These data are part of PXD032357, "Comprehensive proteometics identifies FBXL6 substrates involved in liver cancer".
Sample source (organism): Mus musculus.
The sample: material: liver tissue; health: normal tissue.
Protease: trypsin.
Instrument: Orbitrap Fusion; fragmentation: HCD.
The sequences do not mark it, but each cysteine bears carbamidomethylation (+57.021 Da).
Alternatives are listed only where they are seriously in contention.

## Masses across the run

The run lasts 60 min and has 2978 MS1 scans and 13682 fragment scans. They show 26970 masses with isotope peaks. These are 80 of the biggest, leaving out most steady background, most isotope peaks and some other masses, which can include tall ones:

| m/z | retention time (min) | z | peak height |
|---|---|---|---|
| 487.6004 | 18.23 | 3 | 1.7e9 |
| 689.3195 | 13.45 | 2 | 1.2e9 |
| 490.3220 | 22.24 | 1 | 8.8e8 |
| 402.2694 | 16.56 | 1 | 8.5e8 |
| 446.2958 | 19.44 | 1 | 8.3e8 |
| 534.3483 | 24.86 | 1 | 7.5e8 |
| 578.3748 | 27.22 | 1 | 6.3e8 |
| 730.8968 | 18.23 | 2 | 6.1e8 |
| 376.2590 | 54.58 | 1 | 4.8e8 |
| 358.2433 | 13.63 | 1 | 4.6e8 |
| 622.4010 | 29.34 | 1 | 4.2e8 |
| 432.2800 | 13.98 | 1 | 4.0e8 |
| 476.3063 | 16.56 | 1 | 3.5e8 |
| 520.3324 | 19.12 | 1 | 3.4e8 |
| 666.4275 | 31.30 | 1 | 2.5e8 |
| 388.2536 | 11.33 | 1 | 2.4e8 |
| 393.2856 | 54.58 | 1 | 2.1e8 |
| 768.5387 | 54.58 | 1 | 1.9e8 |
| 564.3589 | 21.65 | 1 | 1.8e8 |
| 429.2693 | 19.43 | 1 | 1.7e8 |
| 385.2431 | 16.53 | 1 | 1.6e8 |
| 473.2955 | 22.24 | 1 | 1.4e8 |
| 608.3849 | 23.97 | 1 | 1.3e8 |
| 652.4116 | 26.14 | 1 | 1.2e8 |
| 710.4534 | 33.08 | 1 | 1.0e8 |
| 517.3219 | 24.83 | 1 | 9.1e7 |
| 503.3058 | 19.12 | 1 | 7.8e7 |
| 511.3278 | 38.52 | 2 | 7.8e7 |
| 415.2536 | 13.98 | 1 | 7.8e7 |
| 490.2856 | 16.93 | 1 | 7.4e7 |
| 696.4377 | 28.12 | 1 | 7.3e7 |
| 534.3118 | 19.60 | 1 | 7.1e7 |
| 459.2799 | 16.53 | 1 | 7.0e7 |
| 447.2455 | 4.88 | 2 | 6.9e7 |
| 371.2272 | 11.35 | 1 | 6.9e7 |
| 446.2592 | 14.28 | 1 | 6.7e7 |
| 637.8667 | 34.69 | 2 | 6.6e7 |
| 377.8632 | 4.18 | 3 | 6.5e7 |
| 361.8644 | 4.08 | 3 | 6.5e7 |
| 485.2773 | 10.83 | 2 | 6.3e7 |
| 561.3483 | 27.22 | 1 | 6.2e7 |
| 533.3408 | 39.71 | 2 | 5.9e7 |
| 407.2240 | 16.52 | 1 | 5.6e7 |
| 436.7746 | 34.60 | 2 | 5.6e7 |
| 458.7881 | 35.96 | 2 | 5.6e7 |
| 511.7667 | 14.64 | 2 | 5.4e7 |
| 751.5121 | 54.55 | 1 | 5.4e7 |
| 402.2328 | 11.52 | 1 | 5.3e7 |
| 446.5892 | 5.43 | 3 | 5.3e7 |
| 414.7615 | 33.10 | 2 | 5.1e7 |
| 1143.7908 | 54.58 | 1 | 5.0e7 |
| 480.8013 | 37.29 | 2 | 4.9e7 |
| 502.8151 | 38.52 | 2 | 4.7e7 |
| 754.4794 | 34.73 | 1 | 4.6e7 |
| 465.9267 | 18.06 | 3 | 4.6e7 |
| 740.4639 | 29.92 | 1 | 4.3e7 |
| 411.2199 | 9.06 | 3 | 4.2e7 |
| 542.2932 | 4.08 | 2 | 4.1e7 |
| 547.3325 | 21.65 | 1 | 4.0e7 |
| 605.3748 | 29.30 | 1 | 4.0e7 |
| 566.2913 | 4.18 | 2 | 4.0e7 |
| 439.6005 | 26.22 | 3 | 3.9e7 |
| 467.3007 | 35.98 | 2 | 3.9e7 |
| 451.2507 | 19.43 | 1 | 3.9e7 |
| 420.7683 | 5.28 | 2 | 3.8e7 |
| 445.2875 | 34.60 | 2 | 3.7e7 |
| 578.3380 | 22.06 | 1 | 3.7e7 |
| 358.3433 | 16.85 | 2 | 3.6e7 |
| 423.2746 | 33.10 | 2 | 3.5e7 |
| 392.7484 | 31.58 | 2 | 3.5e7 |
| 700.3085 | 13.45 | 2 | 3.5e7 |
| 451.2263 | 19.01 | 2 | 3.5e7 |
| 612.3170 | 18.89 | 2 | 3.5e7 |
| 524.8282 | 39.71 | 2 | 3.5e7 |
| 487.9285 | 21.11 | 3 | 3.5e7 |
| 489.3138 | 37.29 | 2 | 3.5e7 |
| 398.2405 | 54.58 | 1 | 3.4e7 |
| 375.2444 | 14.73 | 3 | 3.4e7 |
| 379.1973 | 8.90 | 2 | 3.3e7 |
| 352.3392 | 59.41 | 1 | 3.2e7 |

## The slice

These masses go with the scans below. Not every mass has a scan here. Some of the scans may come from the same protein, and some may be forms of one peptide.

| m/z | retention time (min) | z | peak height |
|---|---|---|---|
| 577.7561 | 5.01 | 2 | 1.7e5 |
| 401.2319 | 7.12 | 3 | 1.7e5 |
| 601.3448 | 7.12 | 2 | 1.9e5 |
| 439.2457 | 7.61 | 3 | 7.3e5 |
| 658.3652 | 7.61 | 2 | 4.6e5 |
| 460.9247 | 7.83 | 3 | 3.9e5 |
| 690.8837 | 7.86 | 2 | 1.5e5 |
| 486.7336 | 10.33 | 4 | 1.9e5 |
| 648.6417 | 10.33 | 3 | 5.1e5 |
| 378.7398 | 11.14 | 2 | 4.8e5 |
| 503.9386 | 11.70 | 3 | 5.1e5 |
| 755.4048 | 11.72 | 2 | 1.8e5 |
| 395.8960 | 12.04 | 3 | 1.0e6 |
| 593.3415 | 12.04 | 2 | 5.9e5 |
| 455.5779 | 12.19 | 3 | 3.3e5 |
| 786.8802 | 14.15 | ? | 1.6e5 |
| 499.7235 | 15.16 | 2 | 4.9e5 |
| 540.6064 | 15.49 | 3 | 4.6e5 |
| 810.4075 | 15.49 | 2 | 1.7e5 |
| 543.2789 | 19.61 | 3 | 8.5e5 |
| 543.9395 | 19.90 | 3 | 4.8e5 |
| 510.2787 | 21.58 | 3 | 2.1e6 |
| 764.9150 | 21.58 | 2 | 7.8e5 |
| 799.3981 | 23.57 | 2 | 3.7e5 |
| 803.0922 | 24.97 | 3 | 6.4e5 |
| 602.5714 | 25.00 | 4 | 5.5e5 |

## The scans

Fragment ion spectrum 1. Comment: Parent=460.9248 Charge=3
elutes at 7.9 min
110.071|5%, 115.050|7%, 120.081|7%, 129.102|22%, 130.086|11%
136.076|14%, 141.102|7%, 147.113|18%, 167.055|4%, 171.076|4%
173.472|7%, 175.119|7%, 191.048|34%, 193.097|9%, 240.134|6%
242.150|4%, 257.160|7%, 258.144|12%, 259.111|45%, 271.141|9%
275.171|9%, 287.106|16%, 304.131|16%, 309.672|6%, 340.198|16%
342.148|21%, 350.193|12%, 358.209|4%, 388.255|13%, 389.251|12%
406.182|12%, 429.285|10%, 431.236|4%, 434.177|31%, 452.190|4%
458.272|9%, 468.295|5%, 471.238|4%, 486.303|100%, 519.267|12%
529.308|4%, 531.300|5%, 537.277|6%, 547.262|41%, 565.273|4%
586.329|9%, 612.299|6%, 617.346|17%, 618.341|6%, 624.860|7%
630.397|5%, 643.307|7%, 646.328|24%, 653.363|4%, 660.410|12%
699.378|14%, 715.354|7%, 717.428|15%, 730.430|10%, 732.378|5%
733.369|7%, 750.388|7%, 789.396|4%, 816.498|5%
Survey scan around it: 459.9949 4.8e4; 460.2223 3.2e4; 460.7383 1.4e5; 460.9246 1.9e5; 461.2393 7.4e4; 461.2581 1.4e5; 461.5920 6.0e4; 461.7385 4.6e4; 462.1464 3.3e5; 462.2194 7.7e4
Peptide call: EANHLVSK[GG]LQK
Match probability: 0.99
Runners-up: none
Assignments:
| m/z | ion |
|---|---|
| 110.071 | imm. H |
| 129.102 | y1-H2O |
| 130.086 | y1-NH3 |
| 147.113 | y1 |
| 257.160 | y2-H2O |
| 258.144 | y2-NH3 |
| 275.171 | y2 |
| 388.255 | y3 |
| 434.177 | b4-H2O |
| 452.190 | b4 |
| 537.277 | a5 |
| 547.262 | b5-H2O |
| 565.273 | b5 |
| 630.397 | y4 |
| 646.328 | b6-H2O |
| 717.428 | y5 |
| 733.369 | b7-H2O |
| 816.498 | y6 |

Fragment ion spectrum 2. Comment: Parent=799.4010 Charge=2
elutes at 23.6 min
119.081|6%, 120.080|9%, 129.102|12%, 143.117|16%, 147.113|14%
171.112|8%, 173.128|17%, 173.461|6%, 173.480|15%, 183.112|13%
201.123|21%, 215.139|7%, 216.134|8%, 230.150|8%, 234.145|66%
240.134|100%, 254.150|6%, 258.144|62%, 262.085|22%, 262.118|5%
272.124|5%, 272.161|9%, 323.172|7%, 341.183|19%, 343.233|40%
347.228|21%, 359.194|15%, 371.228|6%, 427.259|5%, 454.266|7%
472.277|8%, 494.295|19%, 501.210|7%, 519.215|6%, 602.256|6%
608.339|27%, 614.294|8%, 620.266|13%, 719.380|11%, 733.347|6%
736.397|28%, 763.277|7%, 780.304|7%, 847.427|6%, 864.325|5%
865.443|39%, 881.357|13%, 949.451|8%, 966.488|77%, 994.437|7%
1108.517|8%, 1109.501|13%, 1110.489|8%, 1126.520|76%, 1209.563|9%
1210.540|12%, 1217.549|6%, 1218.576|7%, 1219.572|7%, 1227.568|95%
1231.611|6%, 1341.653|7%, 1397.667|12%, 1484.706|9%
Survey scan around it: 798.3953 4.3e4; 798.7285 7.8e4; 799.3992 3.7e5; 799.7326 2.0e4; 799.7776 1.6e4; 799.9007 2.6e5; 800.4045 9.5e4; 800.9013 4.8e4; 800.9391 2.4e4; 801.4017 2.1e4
Peptide call: LSGLTCTEQNFISK
Match probability: 0.99
Runners-up: none
Assignments:
| m/z | ion |
|---|---|
| 120.080 | imm. F |
| 129.102 | y1-H2O |
| 143.117 | int. GL-CO |
| 147.113 | y1 |
| 171.112 | int. GL |
| 173.128 | a2 |
| 183.112 | b2-H2O |
| 201.123 | b2 |
| 215.139 | int. LT |
| 216.134 | y2-H2O |
| 230.150 | a3 |
| 234.145 | y2 |
| 240.134 | b3-H2O |
| 254.150 | int. GLT-H2O |
| 258.144 | b3 |
| 262.085 | int. TC |
| 262.118 | int. NF |
| 272.161 | int. GLT |
| 343.233 | a4 |
| 347.228 | y3 |
| 359.194 | int. SGLT |
| 371.228 | b4 |
| 454.266 | b5-H2O |
| 472.277 | b5 |
| 494.295 | y4 |
| 519.215 | int. EQNF |
| 608.339 | y5 |
| 736.397 | y6 |
| 847.427 | y7-H2O |
| 865.443 | y7 |
| 966.488 | y8 |
| 1108.517 | y9-H2O |
| 1109.501 | y9-NH3 |
| 1126.520 | y9 |
| 1209.563 | y10-H2O |
| 1210.540 | y10-NH3 |
| 1227.568 | y10 |
| 1397.667 | y12 |
| 1484.706 | y13 |

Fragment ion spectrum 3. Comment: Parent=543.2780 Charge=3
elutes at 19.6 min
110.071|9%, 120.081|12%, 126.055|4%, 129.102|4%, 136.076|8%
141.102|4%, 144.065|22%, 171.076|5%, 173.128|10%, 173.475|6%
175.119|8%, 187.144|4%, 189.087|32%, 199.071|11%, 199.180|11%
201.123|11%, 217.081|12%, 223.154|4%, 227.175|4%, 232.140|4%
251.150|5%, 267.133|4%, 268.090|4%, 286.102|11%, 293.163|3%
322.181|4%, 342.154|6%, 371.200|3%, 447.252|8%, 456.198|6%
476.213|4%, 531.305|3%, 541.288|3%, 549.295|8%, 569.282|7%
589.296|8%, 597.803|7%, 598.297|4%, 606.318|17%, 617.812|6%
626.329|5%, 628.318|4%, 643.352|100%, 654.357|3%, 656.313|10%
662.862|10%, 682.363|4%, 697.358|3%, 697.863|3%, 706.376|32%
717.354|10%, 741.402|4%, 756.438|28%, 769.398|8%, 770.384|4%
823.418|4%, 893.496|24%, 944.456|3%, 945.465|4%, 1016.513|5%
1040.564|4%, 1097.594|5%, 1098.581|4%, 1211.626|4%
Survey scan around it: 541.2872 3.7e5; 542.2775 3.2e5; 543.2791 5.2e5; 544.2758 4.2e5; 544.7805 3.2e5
Peptide call: DTSLNGFHIPK[GG]ER
Match probability: 0.99
Runners-up: none
Assignments:
| m/z | ion |
|---|---|
| 110.071 | imm. H |
| 120.081 | imm. F |
| 173.128 | int. SL-CO |
| 175.119 | y1 |
| 189.087 | a2 |
| 199.071 | b2-H2O |
| 201.123 | int. SL |
| 217.081 | b2 |
| 223.154 | int. HI-CO |
| 251.150 | int. HI |
| 286.102 | b3-H2O |
| 322.181 | y4++ |
| 342.154 | int. GFH |
| 447.252 | y6++ |
| 456.198 | int. NGFH |
| 549.295 | y8++ |
| 597.803 | y9-NH3++ |
| 606.318 | y9++ |
| 626.329 | y4-NH3 |
| 643.352 | y4 |
| 662.862 | y10++ |
| 697.863 | y11-NH3++ |
| 706.376 | y11++ |
| 756.438 | y5 |
| 893.496 | y6 |
| 1040.564 | y7 |
| 1097.594 | y8 |
| 1211.626 | y9 |

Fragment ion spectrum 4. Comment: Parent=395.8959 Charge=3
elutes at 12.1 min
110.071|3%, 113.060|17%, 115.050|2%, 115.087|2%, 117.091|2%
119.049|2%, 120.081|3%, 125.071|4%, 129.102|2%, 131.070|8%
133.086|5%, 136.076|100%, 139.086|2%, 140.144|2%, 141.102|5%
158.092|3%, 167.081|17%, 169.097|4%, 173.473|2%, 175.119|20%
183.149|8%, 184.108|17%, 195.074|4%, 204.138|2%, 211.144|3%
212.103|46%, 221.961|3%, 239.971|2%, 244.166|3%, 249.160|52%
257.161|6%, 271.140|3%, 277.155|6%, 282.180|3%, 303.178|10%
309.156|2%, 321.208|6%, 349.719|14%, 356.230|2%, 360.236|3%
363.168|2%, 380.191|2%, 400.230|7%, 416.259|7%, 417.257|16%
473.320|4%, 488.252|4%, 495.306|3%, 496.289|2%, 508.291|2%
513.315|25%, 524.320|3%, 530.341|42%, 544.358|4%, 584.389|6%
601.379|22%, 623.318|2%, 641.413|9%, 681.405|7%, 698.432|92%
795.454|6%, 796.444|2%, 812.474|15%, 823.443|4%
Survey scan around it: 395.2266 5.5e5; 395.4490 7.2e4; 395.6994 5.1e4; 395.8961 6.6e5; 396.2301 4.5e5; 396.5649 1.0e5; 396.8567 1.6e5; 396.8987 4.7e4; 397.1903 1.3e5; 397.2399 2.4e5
Peptide call: YLPNPALK[GG]R
Match probability: 0.99
Runners-up: none
Assignments:
| m/z | ion |
|---|---|
| 136.076 | imm. Y |
| 141.102 | int. PA-CO |
| 158.092 | y1-NH3 |
| 169.097 | int. PA |
| 175.119 | y1 |
| 183.149 | int. LP-CO |
| 184.108 | int. PN-CO |
| 211.144 | int. LP |
| 212.103 | int. PN |
| 249.160 | a2 |
| 257.161 | y3-NH3++ |
| 277.155 | b2 |
| 282.180 | int. PAL |
| 309.156 | int. PNP |
| 349.719 | y5++ |
| 356.230 | int. LK[GG] |
| 380.191 | int. PNPA |
| 400.230 | y2-NH3 |
| 417.257 | y2 |
| 488.252 | b4 |
| 513.315 | y3-NH3 |
| 524.320 | int. PALK[GG] |
| 530.341 | y3 |
| 601.379 | y4 |
| 681.405 | y5-NH3 |
| 698.432 | y5 |
| 795.454 | y6-NH3 |
| 812.474 | y6 |

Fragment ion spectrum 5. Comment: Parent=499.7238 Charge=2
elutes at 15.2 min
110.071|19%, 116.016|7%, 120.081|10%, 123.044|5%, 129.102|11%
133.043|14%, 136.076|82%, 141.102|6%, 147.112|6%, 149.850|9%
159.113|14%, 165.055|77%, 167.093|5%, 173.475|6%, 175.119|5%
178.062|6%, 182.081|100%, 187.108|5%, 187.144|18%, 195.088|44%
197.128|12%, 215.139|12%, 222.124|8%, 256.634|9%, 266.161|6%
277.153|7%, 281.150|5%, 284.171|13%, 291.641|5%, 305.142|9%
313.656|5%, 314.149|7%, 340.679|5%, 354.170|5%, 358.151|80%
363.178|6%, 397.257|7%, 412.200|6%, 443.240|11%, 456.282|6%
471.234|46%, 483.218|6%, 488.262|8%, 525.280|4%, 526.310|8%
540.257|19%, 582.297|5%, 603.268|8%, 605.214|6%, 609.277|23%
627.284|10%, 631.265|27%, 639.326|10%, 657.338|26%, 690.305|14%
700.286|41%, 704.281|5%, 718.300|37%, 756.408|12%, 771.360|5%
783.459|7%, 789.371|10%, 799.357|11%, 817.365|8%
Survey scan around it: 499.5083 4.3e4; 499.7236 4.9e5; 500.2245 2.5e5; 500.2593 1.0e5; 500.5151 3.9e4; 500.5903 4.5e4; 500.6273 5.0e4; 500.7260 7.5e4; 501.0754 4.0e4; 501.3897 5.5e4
Peptide call: GHYLCSVY
Match probability: 0.99
Runners-up: none
Assignments:
| m/z | ion |
|---|---|
| 110.071 | imm. H |
| 133.043 | imm. C(cam) |
| 136.076 | imm. Y |
| 159.113 | int. SV-CO |
| 167.093 | a2 |
| 182.081 | y1 |
| 187.108 | int. SV |
| 195.088 | b2 |
| 277.153 | int. YL |
| 281.150 | y2 |
| 358.151 | b3 |
| 443.240 | a4 |
| 471.234 | b4 |
| 603.268 | a5 |
| 631.265 | b5 |
| 690.305 | a6 |
| 700.286 | b6-H2O |
| 718.300 | b6 |
| 789.371 | a7 |
| 799.357 | b7-H2O |
| 817.365 | b7 |

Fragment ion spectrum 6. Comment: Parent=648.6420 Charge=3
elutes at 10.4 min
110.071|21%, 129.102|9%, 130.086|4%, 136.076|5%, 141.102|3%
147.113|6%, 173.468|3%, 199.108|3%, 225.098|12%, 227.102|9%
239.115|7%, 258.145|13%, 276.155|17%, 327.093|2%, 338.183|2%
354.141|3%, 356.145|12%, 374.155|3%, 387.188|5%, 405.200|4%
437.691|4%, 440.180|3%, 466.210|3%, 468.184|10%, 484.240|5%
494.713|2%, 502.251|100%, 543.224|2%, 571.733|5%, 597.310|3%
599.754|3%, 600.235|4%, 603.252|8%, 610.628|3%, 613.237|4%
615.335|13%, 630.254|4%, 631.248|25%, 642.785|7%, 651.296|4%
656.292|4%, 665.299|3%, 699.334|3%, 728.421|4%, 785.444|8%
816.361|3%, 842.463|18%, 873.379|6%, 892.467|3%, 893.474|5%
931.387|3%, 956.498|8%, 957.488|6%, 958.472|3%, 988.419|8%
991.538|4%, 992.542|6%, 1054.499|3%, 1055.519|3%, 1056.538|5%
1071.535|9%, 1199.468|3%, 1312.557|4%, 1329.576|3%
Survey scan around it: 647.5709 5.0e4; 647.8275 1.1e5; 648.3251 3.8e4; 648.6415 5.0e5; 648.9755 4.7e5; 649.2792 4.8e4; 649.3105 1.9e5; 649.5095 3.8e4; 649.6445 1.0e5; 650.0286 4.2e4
Peptide call: HSENYK[GG]DNGGLIPEEK
Match probability: 0.99
Runners-up: none
Assignments:
| m/z | ion |
|---|---|
| 110.071 | imm. H |
| 129.102 | y1-H2O |
| 130.086 | y1-NH3 |
| 136.076 | imm. Y |
| 147.113 | y1 |
| 199.108 | int. PE-CO |
| 225.098 | b2 |
| 227.102 | int. PE |
| 258.145 | y2-H2O |
| 276.155 | y2 |
| 354.141 | b3 |
| 356.145 | int. PEE |
| 387.188 | y3-H2O |
| 405.200 | y3 |
| 468.184 | b4 |
| 484.240 | y4-H2O |
| 494.713 | b7++ |
| 502.251 | y4 |
| 543.224 | b8-NH3++ |
| 571.733 | b9-NH3++ |
| 599.754 | b10-H2O++ |
| 600.235 | b10-NH3++ |
| 603.252 | a5 |
| 613.237 | b5-H2O |
| 615.335 | y5 |
| 631.248 | b5 |
| 656.292 | b11-H2O++ |
| 665.299 | b11++ |
| 728.421 | y6 |
| 785.444 | y7 |
| 842.463 | y8 |
| 873.379 | b6 |
| 956.498 | y9 |
| 988.419 | b7 |
| 1054.499 | y10-NH3 |
| 1071.535 | y10 |
| 1199.468 | b10-NH3 |
| 1312.557 | b11-NH3 |
| 1329.576 | b11 |

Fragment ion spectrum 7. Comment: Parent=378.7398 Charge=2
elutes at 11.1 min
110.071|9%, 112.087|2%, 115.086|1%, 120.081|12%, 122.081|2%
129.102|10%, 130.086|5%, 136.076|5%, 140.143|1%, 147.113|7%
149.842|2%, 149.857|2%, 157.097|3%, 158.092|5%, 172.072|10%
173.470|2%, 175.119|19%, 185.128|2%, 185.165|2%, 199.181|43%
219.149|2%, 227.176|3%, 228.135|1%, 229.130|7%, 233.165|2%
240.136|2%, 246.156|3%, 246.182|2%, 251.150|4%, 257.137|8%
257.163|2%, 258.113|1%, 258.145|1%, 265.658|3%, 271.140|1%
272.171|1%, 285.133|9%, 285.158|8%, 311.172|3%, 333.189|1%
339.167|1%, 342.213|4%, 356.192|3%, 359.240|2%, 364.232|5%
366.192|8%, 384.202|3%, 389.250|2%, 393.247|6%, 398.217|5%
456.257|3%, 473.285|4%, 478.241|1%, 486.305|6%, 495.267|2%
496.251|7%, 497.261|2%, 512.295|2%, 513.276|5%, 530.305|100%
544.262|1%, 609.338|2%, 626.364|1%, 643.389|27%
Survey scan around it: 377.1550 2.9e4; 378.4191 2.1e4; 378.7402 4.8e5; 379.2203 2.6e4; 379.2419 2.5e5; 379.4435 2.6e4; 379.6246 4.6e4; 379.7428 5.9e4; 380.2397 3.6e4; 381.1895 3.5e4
Peptide call: LIGNLAR
Match probability: 0.99
Runners-up: none
Assignments:
| m/z | ion |
|---|---|
| 112.087 | imm. R-NH3 |
| 158.092 | y1-NH3 |
| 172.072 | int. GN |
| 175.119 | y1 |
| 185.128 | int. LA |
| 199.181 | a2 |
| 227.176 | b2 |
| 228.135 | int. NL |
| 229.130 | y2-NH3 |
| 246.156 | y2 |
| 265.658 | y5++ |
| 285.158 | int. IGN |
| 342.213 | y3-NH3 |
| 356.192 | int. GNLA |
| 359.240 | y3 |
| 456.257 | y4-NH3 |
| 473.285 | y4 |
| 513.276 | y5-NH3 |
| 530.305 | y5 |
| 626.364 | y6-NH3 |
| 643.389 | y6 |

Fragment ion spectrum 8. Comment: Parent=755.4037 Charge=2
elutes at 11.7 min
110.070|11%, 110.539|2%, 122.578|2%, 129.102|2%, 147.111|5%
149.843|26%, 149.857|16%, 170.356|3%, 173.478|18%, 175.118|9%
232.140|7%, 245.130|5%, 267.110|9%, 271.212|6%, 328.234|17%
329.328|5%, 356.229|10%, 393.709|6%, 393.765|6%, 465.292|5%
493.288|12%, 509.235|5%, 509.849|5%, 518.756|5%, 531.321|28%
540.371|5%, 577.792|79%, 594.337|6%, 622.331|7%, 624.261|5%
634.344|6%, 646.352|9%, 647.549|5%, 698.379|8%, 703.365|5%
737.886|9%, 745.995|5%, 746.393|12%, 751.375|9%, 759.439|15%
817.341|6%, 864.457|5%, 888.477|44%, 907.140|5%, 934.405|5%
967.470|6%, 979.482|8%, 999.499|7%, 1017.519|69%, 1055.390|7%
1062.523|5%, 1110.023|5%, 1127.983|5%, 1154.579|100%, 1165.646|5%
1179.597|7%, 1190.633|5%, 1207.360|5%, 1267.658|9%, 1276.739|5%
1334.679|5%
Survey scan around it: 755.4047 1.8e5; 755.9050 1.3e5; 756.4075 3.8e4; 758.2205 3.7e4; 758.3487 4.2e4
Peptide call: K[GG]IHEELDTVVGR
Match probability: 0.99
Runners-up: none
Assignments:
| m/z | ion |
|---|---|
| 110.070 | imm. H |
| 175.118 | y1 |
| 232.140 | y2 |
| 267.110 | int. HE |
| 328.234 | a2 |
| 356.229 | b2 |
| 465.292 | a3 |
| 493.288 | b3 |
| 509.235 | int. IHEE |
| 531.321 | y5 |
| 577.792 | y10++ |
| 594.337 | a4 |
| 622.331 | b4 |
| 646.352 | y6 |
| 746.393 | parent-H2O++ |
| 751.375 | b5 |
| 759.439 | y7 |
| 864.457 | b6 |
| 888.477 | y8 |
| 979.482 | b7 |
| 999.499 | y9-H2O |
| 1017.519 | y9 |
| 1062.523 | b8-H2O |
| 1154.579 | y10 |
| 1179.597 | b9 |
| 1267.658 | y11 |

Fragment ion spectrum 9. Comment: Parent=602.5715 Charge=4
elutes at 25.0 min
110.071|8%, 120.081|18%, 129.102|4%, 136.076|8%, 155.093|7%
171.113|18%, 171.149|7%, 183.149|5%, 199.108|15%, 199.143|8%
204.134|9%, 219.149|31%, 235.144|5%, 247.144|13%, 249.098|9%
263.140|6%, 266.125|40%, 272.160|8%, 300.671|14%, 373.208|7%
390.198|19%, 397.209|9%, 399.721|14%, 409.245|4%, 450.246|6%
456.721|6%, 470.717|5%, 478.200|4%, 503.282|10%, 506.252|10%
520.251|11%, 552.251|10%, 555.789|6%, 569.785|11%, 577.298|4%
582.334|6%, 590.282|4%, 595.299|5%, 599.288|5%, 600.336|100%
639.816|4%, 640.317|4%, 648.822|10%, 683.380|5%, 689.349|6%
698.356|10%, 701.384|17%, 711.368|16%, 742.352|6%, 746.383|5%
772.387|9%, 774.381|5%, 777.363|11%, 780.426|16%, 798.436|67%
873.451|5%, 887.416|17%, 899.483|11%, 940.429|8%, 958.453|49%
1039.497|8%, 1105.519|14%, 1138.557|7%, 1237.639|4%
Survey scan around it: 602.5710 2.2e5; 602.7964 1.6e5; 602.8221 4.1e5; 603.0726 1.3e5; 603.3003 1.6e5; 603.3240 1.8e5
Peptide call: HQPDGK[GG]YVVVTGITPTPLGEGK
Match probability: 0.99
Runners-up: none
Assignments:
| m/z | ion |
|---|---|
| 110.071 | imm. H |
| 129.102 | y1-H2O |
| 136.076 | imm. Y |
| 171.113 | int. GI |
| 171.149 | int. VV-CO |
| 199.108 | int. TP |
| 199.143 | int. VV |
| 204.134 | y2 |
| 235.144 | int. YV-CO |
| 249.098 | b2-NH3 |
| 263.140 | int. YV |
| 266.125 | b2 |
| 272.160 | int. TGI |
| 300.671 | y6++ |
| 373.208 | int. TGIT |
| 390.198 | y4 |
| 397.209 | int. TPTP |
| 399.721 | y8++ |
| 409.245 | int. PTPL |
| 450.246 | y9++ |
| 470.717 | b7++ |
| 478.200 | b4 |
| 503.282 | y5 |
| 520.251 | b8++ |
| 569.785 | b9++ |
| 600.336 | y6 |
| 689.349 | b12-H2O++ |
| 698.356 | b12++ |
| 701.384 | y7 |
| 746.383 | b13-NH3++ |
| 774.381 | int. PDGK[GG]YV |
| 777.363 | b6 |
| 780.426 | y8-H2O |
| 798.436 | y8 |
| 899.483 | y9 |
| 940.429 | b7 |
| 1039.497 | b8 |
| 1138.557 | b9 |
| 1237.639 | b10 |

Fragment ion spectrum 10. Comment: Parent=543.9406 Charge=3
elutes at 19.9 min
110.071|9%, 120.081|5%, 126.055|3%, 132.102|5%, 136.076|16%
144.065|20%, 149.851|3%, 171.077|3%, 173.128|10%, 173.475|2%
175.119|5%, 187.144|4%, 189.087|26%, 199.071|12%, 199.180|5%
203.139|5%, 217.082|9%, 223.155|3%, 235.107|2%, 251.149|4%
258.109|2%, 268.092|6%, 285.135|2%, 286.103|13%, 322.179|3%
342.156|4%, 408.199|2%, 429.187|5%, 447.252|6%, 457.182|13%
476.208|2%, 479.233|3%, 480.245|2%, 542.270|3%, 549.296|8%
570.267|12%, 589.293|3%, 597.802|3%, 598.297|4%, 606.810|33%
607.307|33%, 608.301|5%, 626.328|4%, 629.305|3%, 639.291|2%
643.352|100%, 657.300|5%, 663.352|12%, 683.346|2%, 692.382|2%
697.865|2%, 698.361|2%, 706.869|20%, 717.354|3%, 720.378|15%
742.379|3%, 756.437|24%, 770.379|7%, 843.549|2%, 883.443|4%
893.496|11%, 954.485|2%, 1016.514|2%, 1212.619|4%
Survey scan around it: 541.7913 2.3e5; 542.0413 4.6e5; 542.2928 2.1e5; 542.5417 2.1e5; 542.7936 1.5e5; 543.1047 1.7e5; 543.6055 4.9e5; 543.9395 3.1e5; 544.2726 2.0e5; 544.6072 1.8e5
Peptide call: DTSLN[Deamidated]GFHIPK[GG]ER isolated at M+1
Match probability: 0.90
Runners-up: none
Assignments:
| m/z | ion |
|---|---|
| 110.071 | imm. H |
| 120.081 | imm. F |
| 175.119 | y1 |
| 189.087 | a2 |
| 199.071 | b2-H2O |
| 217.082 | b2 |
| 223.155 | int. HI-CO |
| 251.149 | int. HI |
| 285.135 | int. FH |
| 286.103 | b3-H2O |
| 322.179 | y4++ |
| 342.156 | int. GFH |
| 447.252 | y6++ |
| 457.182 | int. N[Deamidated]GFH |
| 549.296 | y8++ |
| 597.802 | y9-H2O++ |
| 598.297 | y9-NH3++ |
| 606.810 | y9++ |
| 607.307 | y9++ 13C |
| 626.328 | y4-NH3 |
| 643.352 | y4 |
| 663.352 | y10++ |
| 697.865 | y11-H2O++ |
| 698.361 | y11-NH3++ |
| 706.869 | y11++ |
| 756.437 | y5 |
| 893.496 | y6 |
| 1212.619 | y9 |

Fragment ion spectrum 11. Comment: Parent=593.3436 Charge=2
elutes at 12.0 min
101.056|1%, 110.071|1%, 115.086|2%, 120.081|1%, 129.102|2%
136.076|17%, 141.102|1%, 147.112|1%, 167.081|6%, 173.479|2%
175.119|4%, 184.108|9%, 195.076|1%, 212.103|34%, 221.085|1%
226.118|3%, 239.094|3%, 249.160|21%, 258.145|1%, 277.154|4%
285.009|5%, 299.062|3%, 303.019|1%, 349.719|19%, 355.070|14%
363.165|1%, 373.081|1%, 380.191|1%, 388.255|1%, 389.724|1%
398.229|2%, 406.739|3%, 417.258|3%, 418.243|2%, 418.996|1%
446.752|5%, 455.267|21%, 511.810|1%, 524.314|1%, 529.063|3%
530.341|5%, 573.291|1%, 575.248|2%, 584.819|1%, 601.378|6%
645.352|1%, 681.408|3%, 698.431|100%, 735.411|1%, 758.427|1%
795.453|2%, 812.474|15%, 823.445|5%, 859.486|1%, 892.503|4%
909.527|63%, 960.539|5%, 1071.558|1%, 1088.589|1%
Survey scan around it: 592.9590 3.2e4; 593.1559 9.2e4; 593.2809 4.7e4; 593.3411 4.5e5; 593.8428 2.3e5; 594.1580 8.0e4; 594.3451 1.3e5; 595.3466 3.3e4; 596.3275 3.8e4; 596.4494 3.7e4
Same neutral mass as scan 4, in a different charge state and at about the same time. Shared peaks include that scan's b2, y1, y2, y3, y4, y5, y5++ and y6.
Peptide call: YLPNPALK[GG]R
Match probability: 0.90
Runners-up: none
Assignments:
| m/z | ion |
|---|---|
| 136.076 | imm. Y |
| 175.119 | y1 |
| 184.108 | int. PN-CO |
| 212.103 | int. PN |
| 249.160 | a2 |
| 277.154 | b2 |
| 349.719 | y5++ |
| 380.191 | int. PNPA |
| 398.229 | y6-NH3++ |
| 406.739 | y6++ |
| 417.258 | y2 |
| 446.752 | y7-NH3++ |
| 455.267 | y7++ |
| 511.810 | y8++ |
| 530.341 | y3 |
| 601.378 | y4 |
| 681.408 | y5-NH3 |
| 698.431 | y5 |
| 735.411 | int. PNPALK[GG] |
| 795.453 | y6-NH3 |
| 812.474 | y6 |
| 892.503 | y7-NH3 |
| 909.527 | y7 |

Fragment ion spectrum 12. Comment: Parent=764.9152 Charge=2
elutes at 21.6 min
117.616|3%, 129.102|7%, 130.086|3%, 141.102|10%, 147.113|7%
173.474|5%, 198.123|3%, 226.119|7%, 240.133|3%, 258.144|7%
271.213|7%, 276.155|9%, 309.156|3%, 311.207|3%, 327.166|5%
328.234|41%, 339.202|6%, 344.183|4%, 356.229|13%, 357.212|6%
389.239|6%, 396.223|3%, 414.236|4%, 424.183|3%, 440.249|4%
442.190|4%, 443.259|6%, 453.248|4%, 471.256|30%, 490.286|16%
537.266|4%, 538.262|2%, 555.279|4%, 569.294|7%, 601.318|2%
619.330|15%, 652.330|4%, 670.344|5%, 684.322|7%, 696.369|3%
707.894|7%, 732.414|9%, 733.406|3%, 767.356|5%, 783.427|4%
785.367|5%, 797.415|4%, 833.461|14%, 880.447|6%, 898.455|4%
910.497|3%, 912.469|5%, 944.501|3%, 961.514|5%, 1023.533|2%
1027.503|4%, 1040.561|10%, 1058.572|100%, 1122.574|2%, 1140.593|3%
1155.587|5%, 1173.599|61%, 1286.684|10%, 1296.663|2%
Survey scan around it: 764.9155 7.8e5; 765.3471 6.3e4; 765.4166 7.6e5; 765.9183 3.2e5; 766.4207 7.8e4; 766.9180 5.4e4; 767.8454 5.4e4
Peptide call: K[GG]IDPQTLETLEK
Match probability: 0.99
Runners-up: none
Assignments:
| m/z | ion |
|---|---|
| 129.102 | y1-H2O |
| 130.086 | y1-NH3 |
| 147.113 | y1 |
| 198.123 | int. PQ-CO |
| 226.119 | int. PQ |
| 258.144 | y2-H2O |
| 276.155 | y2 |
| 309.156 | int. PQT-H2O |
| 327.166 | int. PQT |
| 328.234 | a2 |
| 339.202 | b2-NH3 |
| 344.183 | int. TLE |
| 356.229 | b2 |
| 389.239 | y3 |
| 440.249 | int. PQTL |
| 442.190 | int. DPQT |
| 443.259 | a3 |
| 453.248 | b3-H2O |
| 471.256 | b3 |
| 490.286 | y4 |
| 569.294 | int. PQTLE |
| 601.318 | y5-H2O |
| 619.330 | y5 |
| 670.344 | int. PQTLET |
| 696.369 | b5 |
| 732.414 | y6 |
| 797.415 | b6 |
| 833.461 | y7 |
| 910.497 | b7 |
| 944.501 | y8-NH3 |
| 961.514 | y8 |
| 1040.561 | y9-H2O |
| 1058.572 | y9 |
| 1122.574 | b9-H2O |
| 1140.593 | b9 |
| 1155.587 | y10-H2O |
| 1173.599 | y10 |
| 1286.684 | y11 |

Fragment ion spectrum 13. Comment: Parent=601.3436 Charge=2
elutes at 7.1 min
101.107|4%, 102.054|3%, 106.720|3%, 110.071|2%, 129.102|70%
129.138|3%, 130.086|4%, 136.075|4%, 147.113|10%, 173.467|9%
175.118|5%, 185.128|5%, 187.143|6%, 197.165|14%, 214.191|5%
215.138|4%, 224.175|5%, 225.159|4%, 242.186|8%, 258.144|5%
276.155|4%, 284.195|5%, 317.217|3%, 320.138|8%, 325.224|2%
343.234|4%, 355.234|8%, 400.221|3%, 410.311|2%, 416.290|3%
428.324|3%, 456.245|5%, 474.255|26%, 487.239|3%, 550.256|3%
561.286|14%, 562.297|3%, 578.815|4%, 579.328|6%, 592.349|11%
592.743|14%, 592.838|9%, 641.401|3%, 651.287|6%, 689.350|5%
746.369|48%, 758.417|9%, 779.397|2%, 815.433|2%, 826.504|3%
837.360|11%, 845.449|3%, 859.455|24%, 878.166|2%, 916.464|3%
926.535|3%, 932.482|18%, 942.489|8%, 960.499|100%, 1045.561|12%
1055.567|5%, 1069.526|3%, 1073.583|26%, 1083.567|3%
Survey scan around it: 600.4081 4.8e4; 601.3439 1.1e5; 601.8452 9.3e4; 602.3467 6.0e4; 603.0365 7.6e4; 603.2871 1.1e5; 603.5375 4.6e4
Peptide call: KITIGQSPTEK
Match probability: 0.99
Runners-up: none
Assignments:
| m/z | ion |
|---|---|
| 101.107 | a1 |
| 102.054 | imm. E |
| 129.102 | y1-H2O |
| 130.086 | y1-NH3 |
| 147.113 | y1 |
| 187.143 | int. IT-CO |
| 214.191 | a2 |
| 215.138 | int. IT |
| 224.175 | b2-H2O |
| 225.159 | b2-NH3 |
| 242.186 | b2 |
| 258.144 | y2-H2O |
| 276.155 | y2 |
| 325.224 | b3-H2O |
| 343.234 | b3 |
| 400.221 | int. TIGQ |
| 456.245 | y4-H2O |
| 474.255 | y4 |
| 561.286 | y5 |
| 641.401 | b6 |
| 689.350 | y6 |
| 746.369 | y7 |
| 859.455 | y8 |
| 926.535 | b9 |
| 942.489 | y9-H2O |
| 960.499 | y9 |
| 1055.567 | b10 |
| 1073.583 | y10 |

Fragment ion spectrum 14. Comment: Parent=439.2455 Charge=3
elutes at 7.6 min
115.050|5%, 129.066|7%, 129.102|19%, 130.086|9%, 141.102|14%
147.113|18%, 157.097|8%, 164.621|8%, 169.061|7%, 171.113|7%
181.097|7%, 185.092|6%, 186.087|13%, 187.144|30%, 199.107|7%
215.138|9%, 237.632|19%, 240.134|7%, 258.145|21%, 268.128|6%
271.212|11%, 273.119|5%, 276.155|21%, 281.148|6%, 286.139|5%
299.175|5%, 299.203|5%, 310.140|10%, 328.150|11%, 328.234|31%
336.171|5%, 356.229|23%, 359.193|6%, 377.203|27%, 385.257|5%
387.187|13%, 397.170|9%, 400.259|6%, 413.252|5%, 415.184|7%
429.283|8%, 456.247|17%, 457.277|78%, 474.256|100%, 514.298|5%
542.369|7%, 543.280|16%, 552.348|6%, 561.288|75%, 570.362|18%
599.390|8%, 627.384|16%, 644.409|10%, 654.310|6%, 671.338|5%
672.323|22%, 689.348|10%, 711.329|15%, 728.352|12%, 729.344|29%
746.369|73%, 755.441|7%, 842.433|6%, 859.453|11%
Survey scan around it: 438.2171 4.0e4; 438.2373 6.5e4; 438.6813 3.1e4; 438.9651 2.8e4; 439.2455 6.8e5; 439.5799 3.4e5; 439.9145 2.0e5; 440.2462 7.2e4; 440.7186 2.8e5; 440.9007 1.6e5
Compared with scan 13, the neutral mass is about 114.04 Da heavier. The peaks in common include scan 13's y1, y2, y4, y5, y6, y7 and y8. Shifted by that mass: that scan's b2 to 356.229, b3 to 457.277, b6 to 755.441.
Peptide call: K[GG]ITIGQSPTEK
Match probability: 0.99
Runners-up: none
Assignments:
| m/z | ion |
|---|---|
| 129.102 | y1-H2O |
| 130.086 | y1-NH3 |
| 147.113 | y1 |
| 157.097 | int. SP-CO |
| 171.113 | int. IG |
| 181.097 | int. PT-H2O |
| 185.092 | int. SP |
| 186.087 | int. GQ |
| 187.144 | int. IT-CO |
| 199.107 | int. PT |
| 215.138 | int. IT |
| 237.632 | y4++ |
| 258.145 | y2-H2O |
| 268.128 | int. SPT-H2O |
| 273.119 | int. GQS |
| 276.155 | y2 |
| 281.148 | y5++ |
| 286.139 | int. SPT |
| 310.140 | int. PTE-H2O |
| 328.150 | int. PTE |
| 328.234 | a2 |
| 336.171 | y6-H2O++ |
| 356.229 | b2 |
| 359.193 | y3-H2O |
| 377.203 | y3 |
| 415.184 | int. SPTE |
| 429.283 | a3 |
| 456.247 | y4-H2O |
| 457.277 | b3 |
| 474.256 | y4 |
| 542.369 | a4 |
| 543.280 | y5-H2O |
| 552.348 | b4-H2O |
| 561.288 | y5 |
| 570.362 | b4 |
| 599.390 | a5 |
| 627.384 | b5 |
| 671.338 | y6-H2O |
| 672.323 | y6-NH3 |
| 689.348 | y6 |
| 728.352 | y7-H2O |
| 729.344 | y7-NH3 |
| 746.369 | y7 |
| 755.441 | b6 |
| 842.433 | y8-NH3 |
| 859.453 | y8 |

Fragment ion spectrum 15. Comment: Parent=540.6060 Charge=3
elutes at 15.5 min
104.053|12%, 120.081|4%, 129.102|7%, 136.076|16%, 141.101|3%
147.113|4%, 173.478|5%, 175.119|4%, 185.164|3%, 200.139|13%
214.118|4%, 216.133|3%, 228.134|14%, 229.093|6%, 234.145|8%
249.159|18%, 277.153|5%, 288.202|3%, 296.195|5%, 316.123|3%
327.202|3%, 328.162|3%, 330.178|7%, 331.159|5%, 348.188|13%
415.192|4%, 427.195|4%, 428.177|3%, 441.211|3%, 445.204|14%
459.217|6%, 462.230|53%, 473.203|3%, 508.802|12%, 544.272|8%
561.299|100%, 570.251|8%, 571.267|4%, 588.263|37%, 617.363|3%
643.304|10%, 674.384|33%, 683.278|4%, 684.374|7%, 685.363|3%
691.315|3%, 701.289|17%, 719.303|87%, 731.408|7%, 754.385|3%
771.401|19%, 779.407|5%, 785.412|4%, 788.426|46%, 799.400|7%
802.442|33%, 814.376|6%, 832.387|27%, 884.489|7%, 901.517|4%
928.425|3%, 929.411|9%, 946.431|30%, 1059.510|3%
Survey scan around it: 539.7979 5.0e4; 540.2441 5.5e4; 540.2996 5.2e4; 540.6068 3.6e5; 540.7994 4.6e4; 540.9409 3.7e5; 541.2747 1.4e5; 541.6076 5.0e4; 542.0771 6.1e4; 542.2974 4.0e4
Peptide call: K[GG]SEEMLNIVNNSK
Match probability: 0.99
Runners-up: none
Assignments:
| m/z | ion |
|---|---|
| 104.053 | imm. M |
| 129.102 | y1-H2O |
| 147.113 | y1 |
| 200.139 | int. LN-CO |
| 214.118 | int. VN |
| 216.133 | y2-H2O |
| 228.134 | int. LN |
| 229.093 | int. NN |
| 234.145 | y2 |
| 316.123 | int. NNS |
| 327.202 | int. NIV |
| 328.162 | int. VNN |
| 330.178 | b2 |
| 331.159 | y3-NH3 |
| 348.188 | y3 |
| 415.192 | int. VNNS |
| 441.211 | b3-H2O |
| 445.204 | y4-NH3 |
| 459.217 | b3 |
| 462.230 | y4 |
| 544.272 | y5-NH3 |
| 561.299 | y5 |
| 570.251 | b4-H2O |
| 588.263 | b4 |
| 674.384 | y6 |
| 701.289 | b5-H2O |
| 719.303 | b5 |
| 771.401 | y7-NH3 |
| 788.426 | y7 |
| 814.376 | b6-H2O |
| 832.387 | b6 |
| 884.489 | y8-NH3 |
| 901.517 | y8 |
| 928.425 | b7-H2O |
| 929.411 | b7-NH3 |
| 946.431 | b7 |
| 1059.510 | b8 |

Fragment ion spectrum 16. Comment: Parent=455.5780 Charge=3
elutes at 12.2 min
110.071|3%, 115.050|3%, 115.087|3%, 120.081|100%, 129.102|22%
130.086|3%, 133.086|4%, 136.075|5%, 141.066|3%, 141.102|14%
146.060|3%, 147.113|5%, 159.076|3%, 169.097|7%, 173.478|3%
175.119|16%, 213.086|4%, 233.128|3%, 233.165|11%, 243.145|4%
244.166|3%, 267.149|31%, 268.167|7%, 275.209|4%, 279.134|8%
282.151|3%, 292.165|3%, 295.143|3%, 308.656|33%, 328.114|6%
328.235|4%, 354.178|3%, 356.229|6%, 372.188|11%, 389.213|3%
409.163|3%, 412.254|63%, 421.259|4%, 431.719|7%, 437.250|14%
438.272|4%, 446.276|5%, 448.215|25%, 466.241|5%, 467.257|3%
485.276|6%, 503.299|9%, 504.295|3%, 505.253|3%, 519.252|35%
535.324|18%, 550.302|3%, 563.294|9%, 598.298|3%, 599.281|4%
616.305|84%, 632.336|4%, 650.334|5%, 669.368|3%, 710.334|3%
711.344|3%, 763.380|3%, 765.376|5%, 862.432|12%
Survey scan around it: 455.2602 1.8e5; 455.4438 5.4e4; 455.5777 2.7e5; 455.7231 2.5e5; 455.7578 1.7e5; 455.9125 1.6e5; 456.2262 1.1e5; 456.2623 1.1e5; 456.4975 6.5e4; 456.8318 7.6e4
Peptide call: K[GG]LFPDDPYKK
Match probability: 0.99
Runners-up: none
Assignments:
| m/z | ion |
|---|---|
| 120.081 | imm. F |
| 129.102 | y1-H2O |
| 130.086 | y1-NH3 |
| 136.075 | imm. Y |
| 147.113 | y1 |
| 243.145 | b3-H2O++ |
| 268.167 | y4++ |
| 275.209 | y2 |
| 292.165 | b4-NH3++ |
| 328.114 | int. PDD |
| 328.235 | a2 |
| 356.229 | b2 |
| 431.719 | y7++ |
| 438.272 | y3 |
| 503.299 | b3 |
| 505.253 | y8++ |
| 535.324 | y4 |
| 632.336 | y5-H2O |
| 765.376 | y6 |
| 862.432 | y7 |

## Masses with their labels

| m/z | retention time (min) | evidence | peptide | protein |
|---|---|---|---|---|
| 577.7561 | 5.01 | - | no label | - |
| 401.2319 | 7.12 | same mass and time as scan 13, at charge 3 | KITIGQSPTEK | Mthfd1 |
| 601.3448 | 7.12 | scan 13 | KITIGQSPTEK | Mthfd1 |
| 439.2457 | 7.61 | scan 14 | K[GG]ITIGQSPTEK | Mthfd1 |
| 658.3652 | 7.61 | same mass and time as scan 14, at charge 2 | K[GG]ITIGQSPTEK | Mthfd1 |
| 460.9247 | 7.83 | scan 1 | EANHLVSK[GG]LQK | Cyp1a2 |
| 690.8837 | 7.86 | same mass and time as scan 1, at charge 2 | EANHLVSK[GG]LQK | Cyp1a2 |
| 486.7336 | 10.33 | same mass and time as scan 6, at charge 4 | HSENYK[GG]DNGGLIPEEK | Cyp1a2 |
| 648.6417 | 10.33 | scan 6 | HSENYK[GG]DNGGLIPEEK | Cyp1a2 |
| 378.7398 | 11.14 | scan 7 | LIGNLAR | Mthfd1 |
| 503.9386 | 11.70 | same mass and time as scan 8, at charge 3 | K[GG]IHEELDTVVGR | Cyp1a2 |
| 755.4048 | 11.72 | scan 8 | K[GG]IHEELDTVVGR | Cyp1a2 |
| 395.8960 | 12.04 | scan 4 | YLPNPALK[GG]R | Cyp1a2 |
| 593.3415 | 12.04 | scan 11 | YLPNPALK[GG]R | Cyp1a2 |
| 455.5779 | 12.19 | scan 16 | K[GG]LFPDDPYKK | Gsto1 |
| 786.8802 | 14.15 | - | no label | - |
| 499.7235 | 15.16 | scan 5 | GHYLCSVY | Dhrs1 |
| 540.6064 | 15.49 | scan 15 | K[GG]SEEMLNIVNNSK | Cyp1a2 |
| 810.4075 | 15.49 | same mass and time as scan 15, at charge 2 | K[GG]SEEMLNIVNNSK | Cyp1a2 |
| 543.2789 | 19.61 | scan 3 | DTSLNGFHIPK[GG]ER | Cyp1a2 |
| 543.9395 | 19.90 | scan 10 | DTSLN[Deamidated]GFHIPK[GG]ER isolated at M+1 | Cyp1a2 |
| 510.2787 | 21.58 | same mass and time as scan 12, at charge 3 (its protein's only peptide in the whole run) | K[GG]IDPQTLETLEK | Bco1 (rests on one peptide) |
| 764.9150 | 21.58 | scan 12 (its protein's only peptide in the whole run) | K[GG]IDPQTLETLEK | Bco1 (rests on one peptide) |
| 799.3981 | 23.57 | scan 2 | LSGLTCTEQNFISK | Esd |
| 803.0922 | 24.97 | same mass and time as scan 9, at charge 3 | HQPDGK[GG]YVVVTGITPTPLGEGK | Mthfd1 |
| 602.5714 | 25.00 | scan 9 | HQPDGK[GG]YVVVTGITPTPLGEGK | Mthfd1 |

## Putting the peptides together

- Scans 1, 3, 4, 6, 8, 10, 11 and 15: 6 peptides of Cytochrome P450 1A2 (Cyp1a2, P00186). These scans cover residues 167-177, 211-223, 243-251, 289-304, 340-351 and 391-403 of its 513 residues.
- Scans 7, 9, 13 and 14: 3 peptides of C-1-tetrahydrofolate synthase, cytoplasmic (Mthfd1, Q922D8). These scans cover residues 330-336, 365-386 and 543-553 of its 935 residues.